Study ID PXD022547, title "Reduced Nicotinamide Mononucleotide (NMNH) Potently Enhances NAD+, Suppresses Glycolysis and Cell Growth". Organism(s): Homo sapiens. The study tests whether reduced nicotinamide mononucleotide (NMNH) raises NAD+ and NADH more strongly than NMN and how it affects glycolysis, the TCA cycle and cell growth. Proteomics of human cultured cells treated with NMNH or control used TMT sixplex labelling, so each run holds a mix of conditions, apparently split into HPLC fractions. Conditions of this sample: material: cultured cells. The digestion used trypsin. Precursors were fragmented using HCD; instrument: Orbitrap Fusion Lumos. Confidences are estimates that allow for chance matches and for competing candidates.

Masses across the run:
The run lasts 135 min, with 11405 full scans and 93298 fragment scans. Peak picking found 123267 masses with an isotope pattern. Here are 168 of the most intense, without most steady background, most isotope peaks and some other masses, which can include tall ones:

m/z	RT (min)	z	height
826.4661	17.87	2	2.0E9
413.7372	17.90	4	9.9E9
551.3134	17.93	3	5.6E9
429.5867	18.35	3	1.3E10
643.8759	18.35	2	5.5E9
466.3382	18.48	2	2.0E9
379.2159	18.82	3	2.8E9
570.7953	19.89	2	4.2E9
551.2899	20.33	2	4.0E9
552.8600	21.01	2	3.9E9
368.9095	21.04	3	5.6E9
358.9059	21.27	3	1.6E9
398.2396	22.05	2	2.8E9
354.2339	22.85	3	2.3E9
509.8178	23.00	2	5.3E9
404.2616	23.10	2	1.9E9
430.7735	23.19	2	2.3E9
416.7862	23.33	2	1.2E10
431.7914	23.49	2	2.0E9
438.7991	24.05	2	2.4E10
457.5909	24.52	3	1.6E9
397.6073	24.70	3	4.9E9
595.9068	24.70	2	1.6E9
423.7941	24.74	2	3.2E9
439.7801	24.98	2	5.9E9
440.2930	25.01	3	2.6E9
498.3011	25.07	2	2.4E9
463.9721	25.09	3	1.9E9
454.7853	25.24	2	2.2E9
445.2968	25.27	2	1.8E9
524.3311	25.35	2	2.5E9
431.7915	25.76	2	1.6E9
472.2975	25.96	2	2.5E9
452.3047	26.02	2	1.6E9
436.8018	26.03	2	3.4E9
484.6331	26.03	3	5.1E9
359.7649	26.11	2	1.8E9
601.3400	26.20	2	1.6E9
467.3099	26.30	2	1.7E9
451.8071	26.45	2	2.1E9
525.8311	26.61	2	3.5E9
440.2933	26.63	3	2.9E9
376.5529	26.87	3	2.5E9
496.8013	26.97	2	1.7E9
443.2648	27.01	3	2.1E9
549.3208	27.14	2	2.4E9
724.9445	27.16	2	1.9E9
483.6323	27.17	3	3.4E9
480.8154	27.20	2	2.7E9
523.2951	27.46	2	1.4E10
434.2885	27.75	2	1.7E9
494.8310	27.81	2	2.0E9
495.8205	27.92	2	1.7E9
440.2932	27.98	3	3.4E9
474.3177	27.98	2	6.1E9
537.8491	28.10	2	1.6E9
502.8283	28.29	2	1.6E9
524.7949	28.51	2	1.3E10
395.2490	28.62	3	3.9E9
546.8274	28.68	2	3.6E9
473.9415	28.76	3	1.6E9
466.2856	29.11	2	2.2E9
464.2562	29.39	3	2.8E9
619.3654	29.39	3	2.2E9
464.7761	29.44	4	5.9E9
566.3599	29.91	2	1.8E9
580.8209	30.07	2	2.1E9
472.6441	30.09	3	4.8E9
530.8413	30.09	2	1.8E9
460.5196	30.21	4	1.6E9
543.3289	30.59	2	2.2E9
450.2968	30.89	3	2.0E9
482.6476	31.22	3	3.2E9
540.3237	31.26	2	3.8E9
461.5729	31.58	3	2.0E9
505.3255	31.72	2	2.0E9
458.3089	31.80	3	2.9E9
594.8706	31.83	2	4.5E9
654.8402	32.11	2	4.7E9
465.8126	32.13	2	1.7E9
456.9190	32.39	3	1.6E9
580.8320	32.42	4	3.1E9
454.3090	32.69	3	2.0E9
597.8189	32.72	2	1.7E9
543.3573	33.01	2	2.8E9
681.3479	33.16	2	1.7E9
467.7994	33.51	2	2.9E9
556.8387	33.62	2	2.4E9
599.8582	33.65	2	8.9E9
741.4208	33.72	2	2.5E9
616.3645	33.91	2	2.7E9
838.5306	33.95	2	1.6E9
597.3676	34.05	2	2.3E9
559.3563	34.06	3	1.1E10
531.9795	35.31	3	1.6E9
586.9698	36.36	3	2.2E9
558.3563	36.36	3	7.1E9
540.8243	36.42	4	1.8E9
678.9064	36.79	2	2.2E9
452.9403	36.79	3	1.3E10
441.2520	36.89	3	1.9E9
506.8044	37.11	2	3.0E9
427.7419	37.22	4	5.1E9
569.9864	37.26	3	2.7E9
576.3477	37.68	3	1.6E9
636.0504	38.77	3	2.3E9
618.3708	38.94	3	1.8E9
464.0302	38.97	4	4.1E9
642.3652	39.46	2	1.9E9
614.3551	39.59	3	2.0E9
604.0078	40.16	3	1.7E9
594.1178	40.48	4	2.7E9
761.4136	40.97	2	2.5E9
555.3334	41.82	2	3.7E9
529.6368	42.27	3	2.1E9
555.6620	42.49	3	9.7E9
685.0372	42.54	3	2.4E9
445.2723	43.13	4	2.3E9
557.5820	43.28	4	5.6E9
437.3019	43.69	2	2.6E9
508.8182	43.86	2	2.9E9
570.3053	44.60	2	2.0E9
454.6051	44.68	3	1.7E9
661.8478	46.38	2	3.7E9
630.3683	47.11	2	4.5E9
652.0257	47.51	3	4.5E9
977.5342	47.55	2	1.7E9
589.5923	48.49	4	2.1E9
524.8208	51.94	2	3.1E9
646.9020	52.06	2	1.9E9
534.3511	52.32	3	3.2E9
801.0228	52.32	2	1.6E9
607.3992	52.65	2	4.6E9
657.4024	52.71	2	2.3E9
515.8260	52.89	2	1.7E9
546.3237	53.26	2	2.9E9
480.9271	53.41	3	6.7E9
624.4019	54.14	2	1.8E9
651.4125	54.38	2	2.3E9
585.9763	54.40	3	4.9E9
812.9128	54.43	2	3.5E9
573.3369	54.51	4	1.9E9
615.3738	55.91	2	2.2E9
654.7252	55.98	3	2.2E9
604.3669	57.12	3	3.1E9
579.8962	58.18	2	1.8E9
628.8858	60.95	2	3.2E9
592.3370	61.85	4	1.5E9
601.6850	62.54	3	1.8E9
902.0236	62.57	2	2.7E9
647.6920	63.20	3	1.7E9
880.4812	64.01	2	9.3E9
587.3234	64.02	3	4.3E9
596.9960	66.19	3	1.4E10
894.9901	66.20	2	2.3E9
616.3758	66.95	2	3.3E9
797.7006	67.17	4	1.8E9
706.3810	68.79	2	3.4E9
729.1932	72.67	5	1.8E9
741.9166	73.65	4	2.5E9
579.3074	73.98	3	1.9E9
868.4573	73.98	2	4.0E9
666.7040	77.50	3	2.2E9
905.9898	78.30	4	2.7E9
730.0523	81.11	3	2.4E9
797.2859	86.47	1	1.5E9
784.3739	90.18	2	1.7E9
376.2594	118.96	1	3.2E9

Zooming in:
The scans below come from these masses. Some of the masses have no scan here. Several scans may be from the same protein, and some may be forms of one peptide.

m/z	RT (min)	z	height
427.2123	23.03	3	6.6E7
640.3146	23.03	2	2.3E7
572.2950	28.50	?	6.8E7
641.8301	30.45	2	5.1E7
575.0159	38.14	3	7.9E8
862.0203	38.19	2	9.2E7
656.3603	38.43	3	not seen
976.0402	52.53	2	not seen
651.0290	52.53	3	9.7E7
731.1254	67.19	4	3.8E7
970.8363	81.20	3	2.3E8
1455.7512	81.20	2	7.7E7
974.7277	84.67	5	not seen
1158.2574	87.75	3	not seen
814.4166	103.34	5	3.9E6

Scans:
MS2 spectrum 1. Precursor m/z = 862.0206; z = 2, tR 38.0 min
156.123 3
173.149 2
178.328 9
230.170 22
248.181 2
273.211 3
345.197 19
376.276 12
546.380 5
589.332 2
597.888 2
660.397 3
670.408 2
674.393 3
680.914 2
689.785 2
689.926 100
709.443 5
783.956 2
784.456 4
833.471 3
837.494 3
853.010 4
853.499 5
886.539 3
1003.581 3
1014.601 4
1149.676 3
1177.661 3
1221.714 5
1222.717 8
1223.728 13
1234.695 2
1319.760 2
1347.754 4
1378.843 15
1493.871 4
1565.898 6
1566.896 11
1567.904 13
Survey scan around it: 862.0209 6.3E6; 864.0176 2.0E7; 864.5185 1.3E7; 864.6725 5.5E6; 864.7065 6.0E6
Plausible peptides:
1) [TMT6plex]-DPSK[TMT6plex]QYGLK[TMT6plex]	99%
Protein: Proliferation-associated protein 2G4 (PA2G4, Q9UQ80)
Peak assignments: y8²⁺ (689.926), tag ion (230.170), b1 (345.197), y8 (1378.843), y1 (376.276), y3 (546.380), precursor-NH3²⁺ (853.499), y4 (709.443), b5 (1014.601), precursor-H2O²⁺ (853.010), b8 (1347.754), b6 (1177.661), b4 (886.539), b8²⁺ (674.393), y5 (837.494), int(PSK[TMT6plex]QY) (833.471), y6²⁺ (597.888), b7 (1234.695), b6²⁺ (589.332), y8-H2O²⁺ (680.914), int(PSK[TMT6plex]Q) (670.408)

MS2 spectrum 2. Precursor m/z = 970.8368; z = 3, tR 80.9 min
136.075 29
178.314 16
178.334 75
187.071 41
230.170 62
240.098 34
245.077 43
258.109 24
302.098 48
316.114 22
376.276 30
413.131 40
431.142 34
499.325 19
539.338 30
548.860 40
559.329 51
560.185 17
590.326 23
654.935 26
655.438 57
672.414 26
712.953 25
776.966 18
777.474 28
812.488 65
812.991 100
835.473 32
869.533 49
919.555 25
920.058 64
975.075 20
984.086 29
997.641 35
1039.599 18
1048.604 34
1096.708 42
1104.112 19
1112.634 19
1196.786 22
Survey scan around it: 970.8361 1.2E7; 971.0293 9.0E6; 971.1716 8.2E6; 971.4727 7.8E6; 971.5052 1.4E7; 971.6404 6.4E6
Plausible peptides:
1) [Acetyl]-SGEDEQQEQTIAEDLVVTK[TMT6plex]YK[TMT6plex]	99%
Protein: Proliferation-associated protein 2G4 (PA2G4, Q9UQ80)
Peak assignments: y10²⁺ 13C (812.991), y10²⁺ (812.488), tag ion (230.170), int(GED) (302.098), y5 (1096.708), b2 (187.071), b4-H2O (413.131), y5²⁺ (548.860), y4 (997.641), b4 (431.142), y1 (376.276), y2 (539.338), Imm-Y (136.075), y9²⁺ 13C (777.474), y7²⁺ (654.935), y12²⁺ (919.555), b3 (316.114), y13-NH3²⁺ (975.075), y4²⁺ (499.325), y14-NH3²⁺ (1039.599), y9²⁺ (776.966), b5 (560.185)

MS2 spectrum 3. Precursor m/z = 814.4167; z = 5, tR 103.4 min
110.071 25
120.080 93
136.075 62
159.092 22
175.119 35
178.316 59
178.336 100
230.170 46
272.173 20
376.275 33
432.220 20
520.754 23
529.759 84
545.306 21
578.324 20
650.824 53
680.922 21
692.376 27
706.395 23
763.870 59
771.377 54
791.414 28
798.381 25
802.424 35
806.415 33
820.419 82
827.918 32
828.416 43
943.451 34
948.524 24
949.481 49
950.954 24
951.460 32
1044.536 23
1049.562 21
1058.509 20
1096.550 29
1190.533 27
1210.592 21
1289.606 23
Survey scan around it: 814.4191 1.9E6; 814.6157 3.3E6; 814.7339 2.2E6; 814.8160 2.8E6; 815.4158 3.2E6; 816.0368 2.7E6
Plausible peptides:
1) [TMT6plex]-VFHGADSDIEWLQK[TMT6plex]DFGLYVVNMFDTHQAAR	60%
Protein: Exosome complex component 10 (EXOSC10, Q01780), if the peptide is right
Peak assignments: Imm-F (120.080), b8²⁺ (529.759), Imm-Y (136.075), b10²⁺ (650.824), tag ion (230.170), y1 (175.119), y10 (1190.533), y7 (798.381), Imm-H (110.071), y11 (1289.606), b8-H2O²⁺ (520.754), Imm-W (159.092), b8 (1058.509)

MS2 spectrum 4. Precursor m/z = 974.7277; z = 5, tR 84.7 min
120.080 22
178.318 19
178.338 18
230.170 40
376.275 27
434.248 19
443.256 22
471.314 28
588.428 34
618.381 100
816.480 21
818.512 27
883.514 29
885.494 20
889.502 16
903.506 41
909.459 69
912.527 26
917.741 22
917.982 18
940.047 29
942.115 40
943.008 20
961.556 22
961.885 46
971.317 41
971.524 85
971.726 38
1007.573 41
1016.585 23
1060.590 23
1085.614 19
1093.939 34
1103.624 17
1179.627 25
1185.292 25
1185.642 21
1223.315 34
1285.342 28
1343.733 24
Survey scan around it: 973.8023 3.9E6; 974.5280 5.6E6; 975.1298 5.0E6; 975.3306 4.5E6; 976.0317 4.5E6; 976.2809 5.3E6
Plausible peptides:
1) [TMT6plex]-GIAFPTSISVNNC[Carbamidomethyl]VC[Carbamidomethyl]HFSPLK[TMT6plex]SDQDYILK[TMT6plex]EGDLVK[TMT6plex] at M+1	85%
Protein: Proliferation-associated protein 2G4 (PA2G4, Q9UQ80)
Peak assignments: b4 (618.381), y19³⁺ 13C (961.885), b7 (903.506), tag ion (230.170), y3 (588.428), y12²⁺ (940.047), y17³⁺ (883.514), b3 (471.314), y1 (376.275), y10²⁺ (818.512), y18³⁺ (912.527), y21³⁺ (1060.590), b8 (1016.585), y19³⁺ (961.556), Imm-F (120.080), b6 (816.480), b7-H2O (885.494), b9-H2O (1085.614), b9 (1103.624), y6 (889.502)

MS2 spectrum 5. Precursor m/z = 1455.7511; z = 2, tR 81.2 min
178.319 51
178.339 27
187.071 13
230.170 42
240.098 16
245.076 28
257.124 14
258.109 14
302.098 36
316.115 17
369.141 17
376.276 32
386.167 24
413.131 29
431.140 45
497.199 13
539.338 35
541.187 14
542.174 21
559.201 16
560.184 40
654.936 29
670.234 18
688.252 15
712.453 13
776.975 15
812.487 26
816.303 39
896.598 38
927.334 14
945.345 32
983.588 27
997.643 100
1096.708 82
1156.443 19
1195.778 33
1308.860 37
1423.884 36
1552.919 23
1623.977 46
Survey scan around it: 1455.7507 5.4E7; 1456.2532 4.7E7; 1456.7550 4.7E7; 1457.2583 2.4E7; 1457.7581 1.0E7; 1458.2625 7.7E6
The same neutral mass as scan 2, in a different charge state and at about the same time. Shared peaks include scan 2's b3, b4, b5, y1, y2, y4, y5 and y10²⁺.
Plausible peptides:
1) [Acetyl]-SGEDEQQEQTIAEDLVVTK[TMT6plex]YK[TMT6plex]	99%
Protein: Proliferation-associated protein 2G4 (PA2G4, Q9UQ80)
Peak assignments: y4 (997.643), y5 (1096.708), y10 (1623.977), b4 (431.140), tag ion (230.170), b5 (560.184), b7 (816.303), y3 (896.598), y7 (1308.860), y8 (1423.884), int(GED) (302.098), y2 (539.338), y6 (1195.778), y1 (376.276), b8 (945.345), b4-H2O (413.131), int(ED) (245.076), y13²⁺ (983.588), y10²⁺ (812.487), int(EQQ) (386.167), y9 (1552.919), b5-H2O (542.174), b10-H2O (1156.443), b6-H2O (670.234), b3 (316.115), int(EQ-H2O) (240.098), b6 (688.252), b8-H2O (927.334), int(QQ) (257.124), int(EQ) (258.109), b2 (187.071)

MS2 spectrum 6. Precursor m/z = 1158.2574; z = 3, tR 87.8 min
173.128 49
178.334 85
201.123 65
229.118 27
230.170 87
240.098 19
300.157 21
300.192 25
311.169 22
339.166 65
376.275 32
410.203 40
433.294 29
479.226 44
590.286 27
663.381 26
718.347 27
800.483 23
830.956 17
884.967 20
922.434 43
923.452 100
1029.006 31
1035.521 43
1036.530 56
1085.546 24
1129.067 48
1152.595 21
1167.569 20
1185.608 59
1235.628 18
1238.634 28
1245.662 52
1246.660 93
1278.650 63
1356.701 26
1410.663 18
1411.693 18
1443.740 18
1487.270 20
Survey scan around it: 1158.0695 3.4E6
Plausible peptides:
1) SLVEASSSGVSVLSLC[Carbamidomethyl]EK[TMT6plex]GDAMIMEETGK[TMT6plex]	99%
Protein: Proliferation-associated protein 2G4 (PA2G4, Q9UQ80)
Peak assignments: y6 (923.452), tag ion (230.170), b2 (201.123), y19²⁺ (1278.650), y17²⁺ (1185.608), a2 (173.128), y16²⁺ (1129.067), y1 (376.275), y14²⁺ (1029.006), y2 (433.294), y9 (1238.634), int(VE) (229.118), y21²⁺ (1356.701), y4 (663.381), b3 (300.192), y15²⁺ (1085.546), precursor-NH3³⁺ (1152.595), int(VEA) (300.157), y24²⁺ (1487.270), y23²⁺ (1443.740), y11 (1410.663)

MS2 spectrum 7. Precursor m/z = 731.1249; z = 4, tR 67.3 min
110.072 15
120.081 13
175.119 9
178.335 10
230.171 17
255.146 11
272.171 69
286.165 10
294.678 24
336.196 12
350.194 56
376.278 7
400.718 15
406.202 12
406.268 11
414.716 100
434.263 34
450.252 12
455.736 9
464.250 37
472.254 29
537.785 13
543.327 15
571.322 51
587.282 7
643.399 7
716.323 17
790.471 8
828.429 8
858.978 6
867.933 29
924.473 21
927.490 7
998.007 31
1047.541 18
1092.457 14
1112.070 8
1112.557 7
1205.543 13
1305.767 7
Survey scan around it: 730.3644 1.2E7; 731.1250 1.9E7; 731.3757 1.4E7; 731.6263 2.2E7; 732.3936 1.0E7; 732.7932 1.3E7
Plausible peptides:
1) [TMT6plex]-GFHQEVFLGK[TMT6plex]DLGGFDEDAEPR	99%
Protein: 45 kDa calcium-binding protein (SDF4, Q9BRK5)
Peak assignments: b5²⁺ (414.716), y2 (272.171), b4²⁺ (350.194), b3 (571.322), b6²⁺ (464.250), b2 (434.263), y16²⁺ (998.007), y14²⁺ (867.933), y4 (472.254), y15²⁺ (924.473), y17²⁺ (1047.541), tag ion (230.171), y6 (716.323), Imm-H (110.072), a3 (543.327), y10 (1092.457), y11 (1205.543), Imm-F (120.081), b7²⁺ (537.785), b5-NH3²⁺ (406.202), a2 (406.268), y2-NH3 (255.146), b3²⁺ (286.165), b6-NH3²⁺ (455.736), y1 (175.119), b5 (828.429), y18²⁺ (1112.070), int(LGK[TMT6plex]D) (643.399), b6 (927.490), y5 (587.282), b11²⁺ (858.978)

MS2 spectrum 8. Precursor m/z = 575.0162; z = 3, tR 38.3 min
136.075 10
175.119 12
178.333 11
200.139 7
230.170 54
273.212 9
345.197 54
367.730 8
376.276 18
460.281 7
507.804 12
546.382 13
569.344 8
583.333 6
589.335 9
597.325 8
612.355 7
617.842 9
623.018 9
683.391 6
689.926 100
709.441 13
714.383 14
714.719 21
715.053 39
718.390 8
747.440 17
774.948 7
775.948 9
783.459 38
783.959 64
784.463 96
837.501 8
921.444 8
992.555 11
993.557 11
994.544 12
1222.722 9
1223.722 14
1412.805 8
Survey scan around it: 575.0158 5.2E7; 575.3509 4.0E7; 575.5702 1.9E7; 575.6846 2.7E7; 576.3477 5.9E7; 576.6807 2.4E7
Same neutral mass as scan 1, at another charge and at about the same time. The peaks in common include scan 1's b1, b6²⁺, y1, y3, y4, y5 and y8²⁺.
Plausible peptides:
1) [TMT6plex]-DPSK[TMT6plex]QYGLK[TMT6plex]	99%
Protein: Proliferation-associated protein 2G4 (PA2G4, Q9UQ80)
Peak assignments: y8²⁺ (689.926), b1 (345.197), tag ion (230.170), y1 (376.276), y3 (546.382), y4 (709.441), b5²⁺ (507.804), Imm-Y (136.075), b6²⁺ (589.335), b7²⁺ (617.842), precursor-NH3³⁺ (569.344), y5 (837.501)

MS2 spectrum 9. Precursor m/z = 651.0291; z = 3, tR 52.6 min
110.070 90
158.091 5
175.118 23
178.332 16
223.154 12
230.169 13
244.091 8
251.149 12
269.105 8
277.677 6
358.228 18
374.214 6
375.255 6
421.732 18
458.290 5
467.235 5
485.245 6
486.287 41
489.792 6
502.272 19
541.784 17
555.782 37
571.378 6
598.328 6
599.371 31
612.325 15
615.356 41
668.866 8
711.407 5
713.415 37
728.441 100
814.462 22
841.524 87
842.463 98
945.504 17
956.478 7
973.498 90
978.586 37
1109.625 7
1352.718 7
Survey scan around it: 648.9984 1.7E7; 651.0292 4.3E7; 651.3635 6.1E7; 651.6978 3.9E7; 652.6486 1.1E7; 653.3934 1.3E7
Plausible peptides:
1) [TMT6plex]-QQINEMHLLIQQAR	99%
Protein: Exosome complex component 10 (EXOSC10, Q01780)
Peak assignments: y6 (728.441), b5 (842.463), b6 (973.498), Imm-H (110.070), y7 (841.524), b2 (486.287), y5 (615.356), b4 (713.415), b7²⁺ (555.782), y8 (978.586), b3 (599.371), y1 (175.118), a5 (814.462), y4 (502.272), b1 (358.228), a6 (945.504), b8²⁺ (612.325), tag ion (230.169), int(HL) (251.149), int(HL-CO) (223.154), b9²⁺ (668.866), int(MH) (269.105), int(NE) (244.091), b6-NH3 (956.478), y11 (1352.718), y9 (1109.625), y8²⁺ (489.792), y4-NH3 (485.245), y3 (374.214), a3 (571.378), y5-NH3 (598.328), y1-NH3 (158.091), a2 (458.290)

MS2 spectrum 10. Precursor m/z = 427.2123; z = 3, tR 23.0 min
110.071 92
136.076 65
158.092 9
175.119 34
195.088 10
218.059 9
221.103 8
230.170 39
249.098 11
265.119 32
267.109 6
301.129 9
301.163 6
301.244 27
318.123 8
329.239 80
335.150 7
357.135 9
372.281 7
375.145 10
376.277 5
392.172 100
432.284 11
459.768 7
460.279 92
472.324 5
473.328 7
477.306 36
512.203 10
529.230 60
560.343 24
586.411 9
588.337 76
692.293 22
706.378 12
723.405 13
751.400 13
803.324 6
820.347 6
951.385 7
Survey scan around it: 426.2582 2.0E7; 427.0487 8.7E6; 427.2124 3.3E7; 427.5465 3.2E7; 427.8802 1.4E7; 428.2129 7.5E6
Plausible peptides:
1) [TMT6plex]-VMQYHGC[Carbamidomethyl]R	99%
Protein: Exosome complex component 10 (EXOSC10, Q01780)
Peak assignments: y3 (392.172), Imm-H (110.071), b2 (460.279), b1 (329.239), b3 (588.337), Imm-Y (136.076), y4 (529.230), tag ion (230.170), y1 (175.119), y4²⁺ (265.119), a1 (301.244), a3 (560.343), y5 (692.293), b4 (751.400), a4 (723.405), a2 (432.284), int(HG) (195.088), y4-NH3 (512.203), y3-NH3 (375.145), int(GC[Carbamidomethyl]) (218.059), int(YH) (301.129), y1-NH3 (158.092), y2-NH3 (318.123), y7 (951.385), y2 (335.150), y6-NH3 (803.324), y6 (820.347)

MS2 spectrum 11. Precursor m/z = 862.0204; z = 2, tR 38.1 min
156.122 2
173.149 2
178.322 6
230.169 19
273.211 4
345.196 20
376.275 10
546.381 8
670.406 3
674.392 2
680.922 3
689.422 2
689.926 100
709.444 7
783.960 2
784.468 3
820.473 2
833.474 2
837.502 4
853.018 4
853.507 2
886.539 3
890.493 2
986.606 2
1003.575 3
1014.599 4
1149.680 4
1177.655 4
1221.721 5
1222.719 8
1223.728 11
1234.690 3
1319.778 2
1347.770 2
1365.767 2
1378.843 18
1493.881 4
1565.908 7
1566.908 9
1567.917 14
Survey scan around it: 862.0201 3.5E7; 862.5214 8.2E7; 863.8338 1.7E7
The same precursor as scan 1 and at about the same time. The peaks in common include scan 1's b8, b8²⁺, y1, y3, y4, y5, y8 and y8²⁺.
Plausible peptides:
1) [TMT6plex]-DPSK[TMT6plex]QYGLK[TMT6plex]	99%
Protein: Proliferation-associated protein 2G4 (PA2G4, Q9UQ80)
Peak assignments: y8²⁺ (689.926), b1 (345.196), tag ion (230.169), y8 (1378.843), y1 (376.275), y3 (546.381), y4 (709.444), precursor-H2O²⁺ (853.018), b5 (1014.599), y5 (837.502), b6 (1177.655), int(PSK[TMT6plex]Q) (670.406), b4 (886.539), y8-H2O²⁺ (680.922), b7 (1234.690), b8 (1347.770), precursor-NH3²⁺ (853.507), int(PSK[TMT6plex]QYG) (890.493), int(PSK[TMT6plex]QY) (833.474), a8 (1319.778), b8²⁺ (674.392), y5-NH3 (820.473), a5 (986.606)

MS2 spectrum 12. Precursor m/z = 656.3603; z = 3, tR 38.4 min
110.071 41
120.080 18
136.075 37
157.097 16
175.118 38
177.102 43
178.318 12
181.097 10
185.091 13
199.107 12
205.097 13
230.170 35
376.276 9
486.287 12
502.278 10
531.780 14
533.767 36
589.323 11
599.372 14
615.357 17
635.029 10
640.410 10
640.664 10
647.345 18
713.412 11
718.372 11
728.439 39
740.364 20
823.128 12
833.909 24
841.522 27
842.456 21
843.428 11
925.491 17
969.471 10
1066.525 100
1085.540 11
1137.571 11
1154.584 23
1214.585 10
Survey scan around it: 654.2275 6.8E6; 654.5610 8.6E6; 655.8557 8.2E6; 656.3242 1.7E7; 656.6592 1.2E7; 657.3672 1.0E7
Against scan 9, this peptide measures about 15.99 Da heavier. Shared peaks include scan 9's b3, b4, b5, y1, y4, y5, y6 and y7.
Plausible peptides:
1) [TMT6plex]-QQINEM[Oxidation]HLLIQQAR	99%
Protein: Exosome complex component 10 (EXOSC10, Q01780)
Peak assignments: Imm-H (110.071), y6 (728.439), y1 (175.118), tag ion (230.170), y7 (841.522), b5 (842.456), y5 (615.357), b6-CH4SO (925.491), b3 (599.372), b2 (486.287), b4 (713.412), precursor-CH4SO³⁺ (635.029), y4 (502.278)

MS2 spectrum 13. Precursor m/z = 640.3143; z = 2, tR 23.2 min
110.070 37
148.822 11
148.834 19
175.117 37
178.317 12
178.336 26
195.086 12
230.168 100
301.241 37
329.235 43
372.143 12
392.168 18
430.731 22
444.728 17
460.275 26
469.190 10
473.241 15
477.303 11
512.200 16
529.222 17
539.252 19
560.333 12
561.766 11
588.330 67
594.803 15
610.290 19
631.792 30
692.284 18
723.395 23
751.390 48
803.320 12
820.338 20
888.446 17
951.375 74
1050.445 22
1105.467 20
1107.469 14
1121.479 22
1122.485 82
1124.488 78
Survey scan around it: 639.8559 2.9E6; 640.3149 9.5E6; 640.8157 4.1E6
The same neutral mass as scan 10, at another charge and at about the same time. The peaks in common include scan 10's b3, b4, y1, y3, y4, y5, y6 and y7.
Plausible peptides:
1) [TMT6plex]-VMQYHGC[Carbamidomethyl]R	99%
Protein: Exosome complex component 10 (EXOSC10, Q01780)
Peak assignments: tag ion (230.168), y7 (951.375), b3 (588.330), b4 (751.390), b1 (329.235), a1 (301.241), y1 (175.117), Imm-H (110.070), precursor-NH3²⁺ (631.792), b2 (460.275), a4 (723.395), y6 (820.338), y3 (392.168), y5 (692.284), b5²⁺ (444.728), y4 (529.222), b5 (888.446), y4-NH3 (512.200), b6²⁺ (473.241), int(HG) (195.086), y6-NH3 (803.320), a3 (560.333)

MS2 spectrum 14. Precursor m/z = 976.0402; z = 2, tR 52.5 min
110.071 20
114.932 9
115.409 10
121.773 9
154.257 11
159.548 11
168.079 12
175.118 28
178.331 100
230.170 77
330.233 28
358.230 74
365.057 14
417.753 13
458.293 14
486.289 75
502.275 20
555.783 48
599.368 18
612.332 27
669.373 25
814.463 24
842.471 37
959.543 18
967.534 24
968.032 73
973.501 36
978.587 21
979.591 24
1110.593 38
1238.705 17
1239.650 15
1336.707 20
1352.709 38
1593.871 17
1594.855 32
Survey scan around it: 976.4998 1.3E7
The same neutral mass as scan 9, at another charge and at about the same time. Shared peaks include scan 9's b5, b6, b7²⁺, b8²⁺, y1, y4, y8 and y11.
Plausible peptides:
1) [TMT6plex]-QQINEMHLLIQQAR	99%
Protein: Exosome complex component 10 (EXOSC10, Q01780)
Peak assignments: tag ion (230.170), b2 (486.289), b1 (358.230), b7²⁺ (555.783), y11 (1352.709), b5 (842.471), b6 (973.501), y1 (175.118), a1 (330.233), b8²⁺ (612.332), precursor-NH3²⁺ (967.534), a5 (814.463), y8 13C (979.591), y8 (978.587), Imm-H (110.071), y4 (502.275), b9 (1336.707), b3 (599.368), y13 (1593.871), a2 (458.293)

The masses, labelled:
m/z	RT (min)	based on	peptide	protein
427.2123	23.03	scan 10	[TMT6plex]-VMQYHGC[Carbamidomethyl]R	EXOSC10
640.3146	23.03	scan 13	[TMT6plex]-VMQYHGC[Carbamidomethyl]R	EXOSC10
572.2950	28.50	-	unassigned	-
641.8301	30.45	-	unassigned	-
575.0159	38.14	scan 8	[TMT6plex]-DPSK[TMT6plex]QYGLK[TMT6plex]	PA2G4
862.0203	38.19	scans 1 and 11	[TMT6plex]-DPSK[TMT6plex]QYGLK[TMT6plex]	PA2G4
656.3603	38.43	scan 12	[TMT6plex]-QQINEM[Oxidation]HLLIQQAR	EXOSC10
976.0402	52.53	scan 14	[TMT6plex]-QQINEMHLLIQQAR	EXOSC10
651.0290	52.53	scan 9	[TMT6plex]-QQINEMHLLIQQAR	EXOSC10
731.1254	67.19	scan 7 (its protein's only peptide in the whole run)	[TMT6plex]-GFHQEVFLGK[TMT6plex]DLGGFDEDAEPR	SDF4 (rests on one peptide)
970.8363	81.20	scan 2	[Acetyl]-SGEDEQQEQTIAEDLVVTK[TMT6plex]YK[TMT6plex]	PA2G4
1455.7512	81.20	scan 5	[Acetyl]-SGEDEQQEQTIAEDLVVTK[TMT6plex]YK[TMT6plex]	PA2G4
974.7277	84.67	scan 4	[TMT6plex]-GIAFPTSISVNNC[Carbamidomethyl]VC[Carbamidomethyl]HFSPLK[TMT6plex]SDQDYILK[TMT6plex]EGDLVK[TMT6plex] at M+1	PA2G4
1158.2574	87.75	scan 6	SLVEASSSGVSVLSLC[Carbamidomethyl]EK[TMT6plex]GDAMIMEETGK[TMT6plex]	PA2G4
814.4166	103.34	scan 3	[TMT6plex]-VFHGADSDIEWLQK[TMT6plex]DFGLYVVNMFDTHQAAR (uncertain)	EXOSC10, if the peptide is right

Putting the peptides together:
- Scans 1, 2, 4, 5, 6, 8 and 11: 4 peptides of Proliferation-associated protein 2G4 (PA2G4, Q9UQ80). These scans cover residues 2-22, 34-62, 73-107 and 250-258 of its 394 residues.
- Scans 9, 10, 12, 13 and 14: 2 peptides of Exosome complex component 10 (EXOSC10, Q01780). These scans cover residues 87-94 and 564-577 of its 885 residues. Scan 3 may belong here too.